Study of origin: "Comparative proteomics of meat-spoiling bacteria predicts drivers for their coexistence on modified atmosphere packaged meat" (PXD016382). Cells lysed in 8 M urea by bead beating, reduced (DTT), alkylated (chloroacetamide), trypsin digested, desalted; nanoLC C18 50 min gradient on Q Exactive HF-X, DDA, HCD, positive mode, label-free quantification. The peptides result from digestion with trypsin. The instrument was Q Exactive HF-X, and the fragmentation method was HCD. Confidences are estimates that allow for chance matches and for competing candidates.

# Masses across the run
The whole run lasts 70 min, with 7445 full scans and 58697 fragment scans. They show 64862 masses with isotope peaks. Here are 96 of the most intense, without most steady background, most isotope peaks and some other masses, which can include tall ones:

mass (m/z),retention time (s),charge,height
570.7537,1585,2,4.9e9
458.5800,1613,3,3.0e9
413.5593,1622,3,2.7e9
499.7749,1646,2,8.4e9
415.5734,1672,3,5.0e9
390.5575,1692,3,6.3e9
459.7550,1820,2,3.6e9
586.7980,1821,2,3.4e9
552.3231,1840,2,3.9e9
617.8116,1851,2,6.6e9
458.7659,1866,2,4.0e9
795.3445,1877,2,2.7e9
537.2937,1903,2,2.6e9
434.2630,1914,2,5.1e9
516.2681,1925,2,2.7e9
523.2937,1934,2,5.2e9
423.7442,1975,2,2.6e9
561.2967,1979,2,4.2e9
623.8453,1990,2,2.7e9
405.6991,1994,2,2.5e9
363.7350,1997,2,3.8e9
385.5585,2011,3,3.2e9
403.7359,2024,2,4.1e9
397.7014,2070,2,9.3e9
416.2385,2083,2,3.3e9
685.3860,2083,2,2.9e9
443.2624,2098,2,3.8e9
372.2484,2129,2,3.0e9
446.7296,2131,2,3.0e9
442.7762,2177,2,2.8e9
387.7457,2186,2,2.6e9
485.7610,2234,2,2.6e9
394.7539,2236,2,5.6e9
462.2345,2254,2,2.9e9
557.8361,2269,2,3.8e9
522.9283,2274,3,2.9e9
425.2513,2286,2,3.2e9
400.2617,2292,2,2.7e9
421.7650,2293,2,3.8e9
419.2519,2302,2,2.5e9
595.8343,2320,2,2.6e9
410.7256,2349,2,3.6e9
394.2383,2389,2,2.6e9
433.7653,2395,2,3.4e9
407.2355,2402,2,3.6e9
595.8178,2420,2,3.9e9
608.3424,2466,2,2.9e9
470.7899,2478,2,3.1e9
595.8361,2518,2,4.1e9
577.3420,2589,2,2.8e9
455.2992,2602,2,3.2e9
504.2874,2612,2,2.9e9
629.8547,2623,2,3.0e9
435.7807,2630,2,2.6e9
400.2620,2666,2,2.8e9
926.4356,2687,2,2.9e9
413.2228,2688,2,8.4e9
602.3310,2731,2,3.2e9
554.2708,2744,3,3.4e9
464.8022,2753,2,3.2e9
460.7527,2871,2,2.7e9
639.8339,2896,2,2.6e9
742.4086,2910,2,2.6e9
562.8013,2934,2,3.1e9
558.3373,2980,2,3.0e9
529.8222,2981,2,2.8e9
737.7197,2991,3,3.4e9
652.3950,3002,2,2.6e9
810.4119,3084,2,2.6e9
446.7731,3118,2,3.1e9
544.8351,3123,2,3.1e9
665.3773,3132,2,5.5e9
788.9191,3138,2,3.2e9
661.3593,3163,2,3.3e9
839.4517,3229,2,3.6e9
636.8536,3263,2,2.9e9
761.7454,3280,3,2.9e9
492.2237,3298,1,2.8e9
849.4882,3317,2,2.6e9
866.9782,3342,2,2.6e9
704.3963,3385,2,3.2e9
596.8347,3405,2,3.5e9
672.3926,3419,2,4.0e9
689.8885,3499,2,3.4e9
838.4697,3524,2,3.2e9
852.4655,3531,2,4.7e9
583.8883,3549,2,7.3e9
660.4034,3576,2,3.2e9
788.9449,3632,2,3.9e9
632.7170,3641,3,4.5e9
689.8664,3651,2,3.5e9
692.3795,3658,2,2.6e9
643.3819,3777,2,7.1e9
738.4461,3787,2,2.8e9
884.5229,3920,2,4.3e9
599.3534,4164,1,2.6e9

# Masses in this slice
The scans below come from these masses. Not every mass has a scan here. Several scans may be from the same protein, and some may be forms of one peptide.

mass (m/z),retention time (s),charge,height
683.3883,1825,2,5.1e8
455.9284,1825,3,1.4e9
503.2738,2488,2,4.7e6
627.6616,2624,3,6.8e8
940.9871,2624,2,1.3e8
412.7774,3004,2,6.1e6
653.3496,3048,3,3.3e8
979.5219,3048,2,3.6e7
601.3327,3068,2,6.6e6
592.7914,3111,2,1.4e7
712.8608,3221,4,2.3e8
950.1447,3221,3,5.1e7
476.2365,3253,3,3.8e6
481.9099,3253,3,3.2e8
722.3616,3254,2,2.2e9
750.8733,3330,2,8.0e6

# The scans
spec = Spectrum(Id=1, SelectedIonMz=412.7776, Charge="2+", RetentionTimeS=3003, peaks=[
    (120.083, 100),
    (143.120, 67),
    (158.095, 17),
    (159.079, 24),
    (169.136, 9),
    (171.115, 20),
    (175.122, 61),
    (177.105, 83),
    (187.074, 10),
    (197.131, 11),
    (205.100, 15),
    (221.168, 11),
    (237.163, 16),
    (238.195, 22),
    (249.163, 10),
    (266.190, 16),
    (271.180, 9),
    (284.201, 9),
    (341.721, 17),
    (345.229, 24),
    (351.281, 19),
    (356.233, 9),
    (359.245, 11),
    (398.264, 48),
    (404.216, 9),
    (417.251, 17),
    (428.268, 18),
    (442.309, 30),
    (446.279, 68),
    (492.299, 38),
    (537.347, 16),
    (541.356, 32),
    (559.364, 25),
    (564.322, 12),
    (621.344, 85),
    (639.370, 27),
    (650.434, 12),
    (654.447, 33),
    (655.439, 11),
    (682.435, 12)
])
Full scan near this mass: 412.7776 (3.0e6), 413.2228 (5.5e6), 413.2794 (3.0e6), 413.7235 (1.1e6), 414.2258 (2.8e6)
Match: not identified

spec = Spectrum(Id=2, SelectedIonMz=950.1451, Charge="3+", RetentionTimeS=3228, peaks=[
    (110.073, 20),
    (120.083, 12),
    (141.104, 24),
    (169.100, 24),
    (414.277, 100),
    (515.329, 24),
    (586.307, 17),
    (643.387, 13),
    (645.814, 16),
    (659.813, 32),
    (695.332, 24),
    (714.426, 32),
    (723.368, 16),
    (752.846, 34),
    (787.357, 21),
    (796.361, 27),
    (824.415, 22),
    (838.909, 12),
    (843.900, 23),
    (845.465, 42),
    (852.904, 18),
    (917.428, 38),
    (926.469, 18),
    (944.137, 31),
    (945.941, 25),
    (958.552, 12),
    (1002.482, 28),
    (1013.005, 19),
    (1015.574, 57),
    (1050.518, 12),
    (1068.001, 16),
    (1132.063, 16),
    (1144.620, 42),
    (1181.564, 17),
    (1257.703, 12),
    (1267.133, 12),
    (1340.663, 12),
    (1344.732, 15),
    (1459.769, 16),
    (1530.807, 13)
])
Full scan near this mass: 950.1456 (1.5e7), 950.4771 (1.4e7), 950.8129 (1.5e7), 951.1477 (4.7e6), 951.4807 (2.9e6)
Match: APFGGGVHTPEMHADSLEGLMAQTPGLK - 99%
From: Alpha-ketoacid dehydrogenase subunit beta (pdhB, A0A1D2LSI4)
Interpreted peaks:
| m/z | ion |
|---|---|
| 414.277 | y4 |
| 1015.574 | y10 |
| 845.465 | y8 |
| 1144.620 | y11 |
| 917.428 | b18++ |
| 752.846 | b15++ |
| 714.426 | y7 |
| 659.813 | b13++ |
| 944.137 | prec-H2O+++ |
| 1002.482 | b20++ |
| 796.361 | b16++ |
| 945.941 | b19++ |
| 141.104 | a2 |
| 695.332 | b14++ |
| 169.100 | b2 |
| 515.329 | y5 |
| 843.900 | b17-H2O++ |
| 824.415 | b9 |
| 787.357 | b16-H2O++ |
| 110.073 | imm H |
| 1013.005 | y19++ |
| 926.469 | y27+++ |
| 852.904 | b17++ |
| 586.307 | b7 |
| 1181.564 | b12 |
| 723.368 | b8 |
| 1132.063 | y21++ |
| 1459.769 | y14 |
| 1068.001 | b21++ |
| 1344.732 | y13 |
| 1530.807 | y15 |
| 643.387 | y6 |
| 1050.518 | b11 |
| 958.552 | y9 |
| 120.083 | imm F |
| 1257.703 | y12 |
| 1267.133 | y25++ |
| 1340.663 | y26++ |

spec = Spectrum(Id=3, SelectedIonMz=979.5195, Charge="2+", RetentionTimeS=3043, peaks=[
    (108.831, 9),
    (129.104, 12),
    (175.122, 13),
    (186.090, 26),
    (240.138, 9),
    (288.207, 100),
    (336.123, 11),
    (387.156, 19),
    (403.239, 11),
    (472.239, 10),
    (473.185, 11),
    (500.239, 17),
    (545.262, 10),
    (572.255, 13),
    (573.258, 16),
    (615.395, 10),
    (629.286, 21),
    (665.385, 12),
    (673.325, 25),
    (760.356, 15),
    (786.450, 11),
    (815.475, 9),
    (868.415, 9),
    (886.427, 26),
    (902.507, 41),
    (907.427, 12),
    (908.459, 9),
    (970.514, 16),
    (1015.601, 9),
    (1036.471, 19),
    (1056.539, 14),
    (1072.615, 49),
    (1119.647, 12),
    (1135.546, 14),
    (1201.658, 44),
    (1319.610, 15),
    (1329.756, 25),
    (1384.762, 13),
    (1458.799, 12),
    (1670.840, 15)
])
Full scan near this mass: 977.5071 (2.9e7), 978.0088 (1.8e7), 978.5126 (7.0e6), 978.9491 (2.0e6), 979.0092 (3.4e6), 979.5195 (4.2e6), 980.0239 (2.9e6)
Match: AAEDLEKEGISAEVIDLR - 99%
From: Alpha-ketoacid dehydrogenase subunit beta (pdhB, A0A1D2LSI4)
Interpreted peaks:
| m/z | ion |
|---|---|
| 288.207 | y2 |
| 1072.615 | y10 |
| 1201.658 | y11 |
| 902.507 | y8 |
| 886.427 | b8 |
| 1329.756 | y12 |
| 629.286 | b6 |
| 387.156 | b4 |
| 500.239 | b5 |
| 970.514 | prec-H2O++ |
| 1670.840 | b16 |
| 1056.539 | b10 |
| 175.122 | y1 |
| 1458.799 | y13 |
| 665.385 | y12++ |
| 786.450 | y14++ |
| 403.239 | y3 |
| 615.395 | y5 |
| 815.475 | y7 |
| 868.415 | b8-H2O |
| 1015.601 | y9 |

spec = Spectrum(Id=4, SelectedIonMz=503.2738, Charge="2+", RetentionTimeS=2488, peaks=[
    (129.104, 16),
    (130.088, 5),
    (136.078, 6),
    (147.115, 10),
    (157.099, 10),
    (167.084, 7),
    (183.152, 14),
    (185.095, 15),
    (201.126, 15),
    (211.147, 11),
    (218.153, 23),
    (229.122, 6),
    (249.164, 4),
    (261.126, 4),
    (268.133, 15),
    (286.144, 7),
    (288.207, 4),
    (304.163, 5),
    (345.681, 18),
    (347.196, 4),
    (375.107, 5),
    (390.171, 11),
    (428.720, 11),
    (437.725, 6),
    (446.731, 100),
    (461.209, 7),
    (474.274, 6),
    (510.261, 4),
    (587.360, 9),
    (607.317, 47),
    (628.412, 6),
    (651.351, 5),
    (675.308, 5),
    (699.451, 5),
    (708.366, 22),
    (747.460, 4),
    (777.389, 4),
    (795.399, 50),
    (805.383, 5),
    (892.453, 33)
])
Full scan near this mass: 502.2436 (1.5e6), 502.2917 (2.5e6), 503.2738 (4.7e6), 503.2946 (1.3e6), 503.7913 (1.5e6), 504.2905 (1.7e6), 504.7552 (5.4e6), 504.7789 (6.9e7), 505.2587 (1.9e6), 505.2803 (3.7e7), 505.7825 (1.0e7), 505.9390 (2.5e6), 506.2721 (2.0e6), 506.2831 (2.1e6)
Match: IPSTPYEAK - 99%
From: Alpha-ketoacid dehydrogenase subunit beta (pdhB, A0A1D2LSI4)
Interpreted peaks:
| m/z | ion |
|---|---|
| 446.731 | y8++ |
| 795.399 | y7 |
| 607.317 | y5 |
| 892.453 | y8 |
| 218.153 | y2 |
| 708.366 | y6 |
| 345.681 | y6-H2O++ |
| 129.104 | y1-H2O |
| 268.133 | int. PST-H2O |
| 201.126 | y2-NH3 |
| 185.095 | int. PS |
| 183.152 | a2 |
| 390.171 | int. PYE |
| 211.147 | b2 |
| 147.115 | y1 |
| 157.099 | int. PS-CO |
| 461.209 | int. PYEA |
| 286.144 | int. PST |
| 167.084 | int. PS-H2O |
| 136.078 | imm Y |
| 437.725 | y8-H2O++ |
| 130.088 | y1-NH3 |
| 304.163 | y5++ |
| 675.308 | int. PSTPYE |
| 777.389 | y7-H2O |
| 347.196 | y3 |
| 261.126 | int. PY |
| 510.261 | y4 |

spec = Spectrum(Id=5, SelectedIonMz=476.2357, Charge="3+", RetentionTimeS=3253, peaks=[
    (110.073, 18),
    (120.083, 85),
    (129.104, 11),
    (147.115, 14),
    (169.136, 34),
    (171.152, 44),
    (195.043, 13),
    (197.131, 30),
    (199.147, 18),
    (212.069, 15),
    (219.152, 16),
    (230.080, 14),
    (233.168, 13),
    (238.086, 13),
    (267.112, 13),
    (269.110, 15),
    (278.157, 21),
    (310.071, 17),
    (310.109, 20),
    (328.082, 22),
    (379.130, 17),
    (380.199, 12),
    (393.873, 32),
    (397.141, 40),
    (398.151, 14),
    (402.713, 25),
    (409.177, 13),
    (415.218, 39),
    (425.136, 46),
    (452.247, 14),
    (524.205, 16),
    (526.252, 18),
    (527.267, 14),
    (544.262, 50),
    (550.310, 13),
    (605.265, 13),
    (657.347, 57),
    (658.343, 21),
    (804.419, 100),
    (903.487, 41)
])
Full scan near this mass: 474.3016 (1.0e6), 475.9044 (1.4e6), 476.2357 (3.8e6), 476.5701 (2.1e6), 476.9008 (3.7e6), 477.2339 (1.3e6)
Match: DN[Ammonia-loss]DPVVFLEHMK - 50%; or something else - 50%
From: Alpha-ketoacid dehydrogenase subunit beta (pdhB, A0A1D2LSI4), if the peptide is right
Interpreted peaks:
| m/z | ion |
|---|---|
| 804.419 | y6 |
| 120.083 | imm F |
| 657.347 | y5 |
| 544.262 | y4 |
| 425.136 | b4 |
| 171.152 | int. VV-CO |
| 903.487 | y7 |
| 397.141 | a4 |
| 415.218 | y3 |
| 169.136 | int. PV-CO |
| 197.131 | int. PV |
| 402.713 | y6++ |
| 328.082 | b3 |
| 278.157 | y2 |
| 310.109 | int. N[Ammonia-loss]DP |
| 110.073 | imm H |
| 526.252 | y4-H2O |
| 199.147 | int. VV |
| 310.071 | b3-H2O |
| 524.205 | b5 |
| 269.110 | int. HM |
| 147.115 | y1 |
| 452.247 | y7++ |
| 527.267 | int. FLEH |
| 605.265 | b6-H2O |
| 267.112 | int. EH |
| 195.043 | b2-H2O |
| 409.177 | int. N[Ammonia-loss]DPV |
| 550.310 | y9++ |
| 380.199 | int. LEH |
| 129.104 | y1-H2O |

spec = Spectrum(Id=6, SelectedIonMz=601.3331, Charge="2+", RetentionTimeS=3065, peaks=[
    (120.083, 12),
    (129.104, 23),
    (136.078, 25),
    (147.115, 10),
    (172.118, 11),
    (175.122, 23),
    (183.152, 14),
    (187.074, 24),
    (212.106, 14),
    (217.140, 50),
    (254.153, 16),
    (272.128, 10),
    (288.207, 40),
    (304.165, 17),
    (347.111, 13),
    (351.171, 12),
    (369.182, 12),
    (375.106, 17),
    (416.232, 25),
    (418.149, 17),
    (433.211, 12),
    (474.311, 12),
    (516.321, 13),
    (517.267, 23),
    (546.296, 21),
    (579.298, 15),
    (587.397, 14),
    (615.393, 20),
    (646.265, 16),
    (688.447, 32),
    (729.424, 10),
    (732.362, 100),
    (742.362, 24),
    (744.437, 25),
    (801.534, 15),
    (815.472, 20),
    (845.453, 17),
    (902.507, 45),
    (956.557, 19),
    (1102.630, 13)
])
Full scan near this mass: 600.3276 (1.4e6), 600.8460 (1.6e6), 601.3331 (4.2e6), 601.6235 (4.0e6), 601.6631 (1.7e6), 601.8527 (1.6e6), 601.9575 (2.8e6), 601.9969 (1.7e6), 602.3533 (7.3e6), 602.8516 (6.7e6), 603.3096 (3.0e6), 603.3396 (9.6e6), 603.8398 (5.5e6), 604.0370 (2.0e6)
Against scan 3, the neutral mass is about 756.37 Da lighter. Shared peaks include that scan's y1, y2, y5, y7 and y8.
Match: EGISAEVIDLR - 99%
From: Alpha-ketoacid dehydrogenase subunit beta (pdhB, A0A1D2LSI4)
Interpreted peaks:
| m/z | ion |
|---|---|
| 902.507 | y8 |
| 288.207 | y2 |
| 744.437 | y6 |
| 187.074 | b2 |
| 175.122 | y1 |
| 815.472 | y7 |
| 615.393 | y5 |
| 516.321 | y4 |
| 369.182 | b4-H2O |

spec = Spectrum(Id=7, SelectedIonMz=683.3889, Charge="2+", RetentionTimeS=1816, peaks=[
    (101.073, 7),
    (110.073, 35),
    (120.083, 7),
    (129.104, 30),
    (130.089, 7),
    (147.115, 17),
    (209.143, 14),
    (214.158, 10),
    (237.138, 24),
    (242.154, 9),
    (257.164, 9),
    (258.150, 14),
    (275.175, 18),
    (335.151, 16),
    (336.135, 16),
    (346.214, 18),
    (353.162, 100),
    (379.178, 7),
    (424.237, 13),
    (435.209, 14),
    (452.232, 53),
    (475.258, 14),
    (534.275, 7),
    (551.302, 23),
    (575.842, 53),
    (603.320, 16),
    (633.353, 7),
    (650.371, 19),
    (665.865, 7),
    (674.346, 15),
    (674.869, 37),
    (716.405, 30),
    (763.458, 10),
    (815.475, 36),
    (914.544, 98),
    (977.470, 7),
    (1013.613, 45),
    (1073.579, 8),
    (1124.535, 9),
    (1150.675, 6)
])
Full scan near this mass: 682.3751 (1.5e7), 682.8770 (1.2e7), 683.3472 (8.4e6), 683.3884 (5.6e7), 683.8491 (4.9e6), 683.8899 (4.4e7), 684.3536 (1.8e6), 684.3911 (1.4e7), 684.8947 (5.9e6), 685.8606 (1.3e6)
Match: TNHVVVIQEAQK - 99%
From: Alpha-ketoacid dehydrogenase subunit beta (pdhB, A0A1D2LSI4)
Interpreted peaks:
| m/z | ion |
|---|---|
| 353.162 | b3 |
| 914.544 | y8 |
| 452.232 | b4 |
| 575.842 | y10++ |
| 1013.613 | y9 |
| 674.869 | prec-NH3++ |
| 815.475 | y7 |
| 110.073 | imm H |
| 129.104 | y1-H2O |
| 716.405 | y6 |
| 237.138 | int. HV |
| 551.302 | b5 |
| 650.371 | b6 |
| 346.214 | y3 |
| 275.175 | y2 |
| 147.115 | y1 |
| 335.151 | b3-H2O |
| 336.135 | b3-NH3 |
| 603.320 | y5 |
| 475.258 | y4 |
| 209.143 | int. HV-CO |
| 258.150 | y2-NH3 |
| 435.209 | b4-NH3 |
| 424.237 | a4 |
| 214.158 | int. IQ-CO |
| 763.458 | b7 |
| 257.164 | y2-H2O |
| 242.154 | int. IQ |
| 534.275 | b5-NH3 |
| 130.089 | y1-NH3 |
| 101.073 | imm Q |
| 1150.675 | y10 |

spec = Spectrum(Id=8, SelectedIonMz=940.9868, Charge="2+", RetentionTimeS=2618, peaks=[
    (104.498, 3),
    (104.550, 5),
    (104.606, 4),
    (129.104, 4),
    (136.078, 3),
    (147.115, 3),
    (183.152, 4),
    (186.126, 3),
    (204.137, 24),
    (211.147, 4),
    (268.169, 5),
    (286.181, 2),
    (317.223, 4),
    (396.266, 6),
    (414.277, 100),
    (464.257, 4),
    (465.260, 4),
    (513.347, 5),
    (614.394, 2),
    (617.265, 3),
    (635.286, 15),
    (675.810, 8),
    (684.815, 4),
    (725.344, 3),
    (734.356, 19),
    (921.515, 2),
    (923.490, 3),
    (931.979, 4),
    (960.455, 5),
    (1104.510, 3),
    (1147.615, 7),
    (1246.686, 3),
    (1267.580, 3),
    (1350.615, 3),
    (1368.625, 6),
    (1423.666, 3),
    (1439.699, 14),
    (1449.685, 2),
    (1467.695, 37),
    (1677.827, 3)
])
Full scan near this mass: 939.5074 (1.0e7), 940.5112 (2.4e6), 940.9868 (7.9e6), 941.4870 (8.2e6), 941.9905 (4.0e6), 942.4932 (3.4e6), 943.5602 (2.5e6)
Match: SFREDVPEGSYTVPLGK - 99%
From: Alpha-ketoacid dehydrogenase subunit beta (pdhB, A0A1D2LSI4)
Interpreted peaks:
| m/z | ion |
|---|---|
| 414.277 | y4 |
| 1467.695 | b13 |
| 204.137 | y2 |
| 734.356 | b6 |
| 635.286 | b5 |
| 1439.699 | a13 |
| 675.810 | b12-H2O++ |
| 1147.615 | y11 |
| 396.266 | y4-H2O |
| 1368.625 | b12 |
| 513.347 | y5 |
| 960.455 | b8 |
| 268.169 | int. PLG |
| 684.815 | b12++ |
| 211.147 | int. PL |
| 129.104 | y1-H2O |
| 183.152 | int. PL-CO |
| 317.223 | y3 |
| 931.979 | prec-H2O++ |
| 1246.686 | y12 |
| 186.126 | y2-H2O |
| 136.078 | imm Y |
| 725.344 | b13-H2O++ |
| 1677.827 | b15 |
| 147.115 | y1 |
| 1104.510 | b10 |
| 1350.615 | b12-H2O |
| 1267.580 | b11 |
| 921.515 | y9 |
| 614.394 | y6 |
| 1449.685 | b13-H2O |

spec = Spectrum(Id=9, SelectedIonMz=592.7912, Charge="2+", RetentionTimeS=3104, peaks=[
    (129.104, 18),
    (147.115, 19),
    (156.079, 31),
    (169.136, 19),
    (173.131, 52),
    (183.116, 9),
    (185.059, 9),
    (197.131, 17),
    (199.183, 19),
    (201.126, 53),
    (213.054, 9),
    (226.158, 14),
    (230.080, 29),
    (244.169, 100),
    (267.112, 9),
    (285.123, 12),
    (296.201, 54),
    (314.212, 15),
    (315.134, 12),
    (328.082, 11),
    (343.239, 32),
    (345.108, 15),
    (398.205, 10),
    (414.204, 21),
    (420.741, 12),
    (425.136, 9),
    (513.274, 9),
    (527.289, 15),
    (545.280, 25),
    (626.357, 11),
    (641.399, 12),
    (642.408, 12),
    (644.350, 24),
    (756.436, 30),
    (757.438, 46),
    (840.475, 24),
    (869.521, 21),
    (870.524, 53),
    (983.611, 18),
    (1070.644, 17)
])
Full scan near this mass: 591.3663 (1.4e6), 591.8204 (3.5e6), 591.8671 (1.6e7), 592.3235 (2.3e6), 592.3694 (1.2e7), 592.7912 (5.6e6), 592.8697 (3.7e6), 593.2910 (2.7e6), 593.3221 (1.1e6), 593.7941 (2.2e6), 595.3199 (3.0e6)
Match: DNDPVVFLEH - 99%
From: Alpha-ketoacid dehydrogenase subunit beta (pdhB, A0A1D2LSI4)
Interpreted peaks:
| m/z | ion |
|---|---|
| 296.201 | int. PVV |
| 156.079 | y1 |
| 230.080 | b2 |
| 545.280 | y4 |
| 644.350 | y5 |
| 840.475 | y7 |
| 345.108 | b3 |
| 420.741 | y7++ |
| 285.123 | y2 |
| 328.082 | b3-NH3 |
| 398.205 | y3 |
| 425.136 | b4-NH3 |
| 267.112 | y2-H2O |
| 213.054 | b2-NH3 |

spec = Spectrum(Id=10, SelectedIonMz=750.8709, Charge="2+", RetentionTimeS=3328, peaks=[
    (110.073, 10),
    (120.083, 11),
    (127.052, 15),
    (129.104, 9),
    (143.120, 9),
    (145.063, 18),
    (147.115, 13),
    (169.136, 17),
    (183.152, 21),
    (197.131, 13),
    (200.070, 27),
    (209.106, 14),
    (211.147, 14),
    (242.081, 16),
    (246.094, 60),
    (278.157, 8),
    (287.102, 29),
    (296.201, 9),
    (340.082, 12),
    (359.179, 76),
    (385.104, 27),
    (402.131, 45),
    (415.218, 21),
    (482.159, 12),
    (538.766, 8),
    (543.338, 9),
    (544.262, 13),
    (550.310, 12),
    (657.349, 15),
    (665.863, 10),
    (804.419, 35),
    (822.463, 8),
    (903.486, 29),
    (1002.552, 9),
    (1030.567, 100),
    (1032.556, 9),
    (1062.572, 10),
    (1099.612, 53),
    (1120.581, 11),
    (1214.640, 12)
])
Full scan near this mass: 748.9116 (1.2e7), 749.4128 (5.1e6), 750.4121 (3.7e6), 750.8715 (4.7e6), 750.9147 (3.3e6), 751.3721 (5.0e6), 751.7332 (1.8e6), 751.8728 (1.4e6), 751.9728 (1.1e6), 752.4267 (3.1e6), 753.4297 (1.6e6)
Match: [Carbamidomethyl]-DNDPVVFLEHMK - 60%; or D[Carbamidomethyl]NDPVVFLEHMK - 5%; or something else - 35%
From: Alpha-ketoacid dehydrogenase subunit beta (pdhB, A0A1D2LSI4), if the peptide is right
Interpreted peaks (top candidate):
| m/z | ion |
|---|---|
| 1099.612 | y9 |
| 402.131 | b3 |
| 804.419 | y6 |
| 287.102 | b2 |
| 903.486 | y7 |
| 385.104 | b3-NH3 |
| 415.218 | y3 |
| 145.063 | a1 |
| 169.136 | int. PV-CO |
| 657.349 | y5 |
| 544.262 | y4 |
| 197.131 | int. PV |
| 147.115 | y1 |
| 550.310 | y9++ |
| 1214.640 | y10 |
| 482.159 | b4-NH3 |
| 120.083 | imm F |
| 110.073 | imm H |
| 296.201 | int. PVV |
| 129.104 | y1-H2O |
| 1002.552 | y8 |
| 278.157 | y2 |

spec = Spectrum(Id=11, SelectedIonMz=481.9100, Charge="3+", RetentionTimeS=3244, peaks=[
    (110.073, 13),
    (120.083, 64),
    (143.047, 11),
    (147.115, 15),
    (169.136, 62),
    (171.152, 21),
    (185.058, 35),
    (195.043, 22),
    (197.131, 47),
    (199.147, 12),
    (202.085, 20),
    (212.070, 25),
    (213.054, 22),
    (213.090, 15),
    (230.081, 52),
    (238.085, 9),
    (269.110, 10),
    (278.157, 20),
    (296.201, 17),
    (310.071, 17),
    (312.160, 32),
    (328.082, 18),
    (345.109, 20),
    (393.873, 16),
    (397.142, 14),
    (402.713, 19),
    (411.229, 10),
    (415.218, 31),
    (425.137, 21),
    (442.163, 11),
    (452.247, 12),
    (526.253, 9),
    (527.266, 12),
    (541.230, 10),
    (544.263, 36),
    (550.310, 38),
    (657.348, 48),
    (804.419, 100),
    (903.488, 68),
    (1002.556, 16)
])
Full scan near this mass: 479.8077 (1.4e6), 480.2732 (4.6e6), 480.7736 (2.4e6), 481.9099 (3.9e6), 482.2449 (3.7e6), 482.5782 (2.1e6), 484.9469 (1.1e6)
Relative to scan 9, this peptide measures about 259.14 Da heavier. Recurring here: that scan's b2 and b3. Shifted by that mass: scan 9's y1 to 415.218 (y3 here), y2 to 544.263 (y4 here), y3 to 657.348 (y5 here), y4 to 804.419 (y6 here), y5 to 903.488 (y7 here).
Match: DNDPVVFLEHMK - 99%
From: Alpha-ketoacid dehydrogenase subunit beta (pdhB, A0A1D2LSI4)
Interpreted peaks:
| m/z | ion |
|---|---|
| 804.419 | y6 |
| 903.488 | y7 |
| 120.083 | imm F |
| 169.136 | int. PV-CO |
| 230.081 | b2 |
| 657.348 | y5 |
| 197.131 | int. PV |
| 550.310 | y9++ |
| 544.263 | y4 |
| 312.160 | int. DPV |
| 415.218 | y3 |
| 212.070 | b2-H2O |
| 213.054 | b2-NH3 |
| 171.152 | int. VV-CO |
| 425.137 | b4-NH3 |
| 345.109 | b3 |
| 202.085 | a2 |
| 278.157 | y2 |
| 402.713 | y6++ |
| 328.082 | b3-NH3 |
| 296.201 | int. PVV |
| 1002.556 | y8 |
| 147.115 | y1 |
| 213.090 | int. DP |
| 110.073 | imm H |
| 452.247 | y7++ |
| 527.266 | int. FLEH |
| 199.147 | int. VV |
| 442.163 | b4 |
| 411.229 | int. DPVV |
| 541.230 | b5 |
| 269.110 | int. HM |
| 526.253 | y4-H2O |

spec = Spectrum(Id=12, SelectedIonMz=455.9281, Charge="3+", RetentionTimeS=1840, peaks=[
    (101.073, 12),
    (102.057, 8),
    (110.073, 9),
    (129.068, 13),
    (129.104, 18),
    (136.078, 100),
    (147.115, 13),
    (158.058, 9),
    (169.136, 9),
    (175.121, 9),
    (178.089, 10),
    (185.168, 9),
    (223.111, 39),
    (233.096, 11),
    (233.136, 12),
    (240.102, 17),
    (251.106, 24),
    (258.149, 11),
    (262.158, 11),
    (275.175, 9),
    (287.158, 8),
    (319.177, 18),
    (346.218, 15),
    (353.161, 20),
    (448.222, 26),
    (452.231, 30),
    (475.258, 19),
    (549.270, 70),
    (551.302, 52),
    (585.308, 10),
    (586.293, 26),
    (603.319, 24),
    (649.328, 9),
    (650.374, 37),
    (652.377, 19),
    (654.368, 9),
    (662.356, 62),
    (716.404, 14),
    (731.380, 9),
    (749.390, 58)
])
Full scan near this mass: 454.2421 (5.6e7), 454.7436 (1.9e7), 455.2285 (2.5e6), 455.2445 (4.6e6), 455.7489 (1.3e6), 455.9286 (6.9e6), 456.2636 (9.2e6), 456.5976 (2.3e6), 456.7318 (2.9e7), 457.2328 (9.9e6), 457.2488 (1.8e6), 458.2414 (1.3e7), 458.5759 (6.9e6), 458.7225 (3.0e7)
The same neutral mass as scan 7, at another charge and at about the same time. Shared peaks include scan 7's b4, b5, b6, y1, y2, y4, y5 and y6.
Match: TNHVVVIQEAQK - 99%
From: Alpha-ketoacid dehydrogenase subunit beta (pdhB, A0A1D2LSI4)
Interpreted peaks:
| m/z | ion |
|---|---|
| 551.302 | b5 |
| 650.374 | b6 |
| 452.231 | b4 |
| 586.293 | y5-NH3 |
| 603.319 | y5 |
| 353.161 | b3 |
| 475.258 | y4 |
| 129.104 | y1-H2O |
| 716.404 | y6 |
| 147.115 | y1 |
| 101.073 | imm Q |
| 258.149 | y2-NH3 |
| 585.308 | y5-H2O |
| 110.073 | imm H |
| 275.175 | y2 |
| 102.057 | imm E |

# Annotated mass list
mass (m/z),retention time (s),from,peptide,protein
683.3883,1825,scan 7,TNHVVVIQEAQK,pdhB
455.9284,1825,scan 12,TNHVVVIQEAQK,pdhB
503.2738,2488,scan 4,IPSTPYEAK,pdhB
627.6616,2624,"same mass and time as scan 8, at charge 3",SFREDVPEGSYTVPLGK,pdhB
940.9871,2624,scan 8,SFREDVPEGSYTVPLGK,pdhB
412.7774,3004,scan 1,unlabelled,-
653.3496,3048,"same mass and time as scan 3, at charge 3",AAEDLEKEGISAEVIDLR,pdhB
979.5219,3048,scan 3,AAEDLEKEGISAEVIDLR,pdhB
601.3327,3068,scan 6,EGISAEVIDLR,pdhB
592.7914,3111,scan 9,DNDPVVFLEH,pdhB
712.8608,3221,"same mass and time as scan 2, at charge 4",APFGGGVHTPEMHADSLEGLMAQTPGLK,pdhB
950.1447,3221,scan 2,APFGGGVHTPEMHADSLEGLMAQTPGLK,pdhB
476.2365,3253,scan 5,DN[Ammonia-loss]DPVVFLEHMK (uncertain),"pdhB, if the peptide is right"
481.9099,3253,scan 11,DNDPVVFLEHMK,pdhB
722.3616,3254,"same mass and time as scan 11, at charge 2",DNDPVVFLEHMK,pdhB
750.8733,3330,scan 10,[Carbamidomethyl]-DNDPVVFLEHMK (uncertain),"pdhB, if the peptide is right"

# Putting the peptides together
- Scans 2, 3, 4, 6, 7, 8, 9, 11 and 12: 8 peptides of Alpha-ketoacid dehydrogenase subunit beta (pdhB, A0A1D2LSI4). These scans cover residues 117-144, 147-155, 164-175, 179-195, 220-237 and 254-265 of its 325 residues. Scans 5 and 10 may belong here too.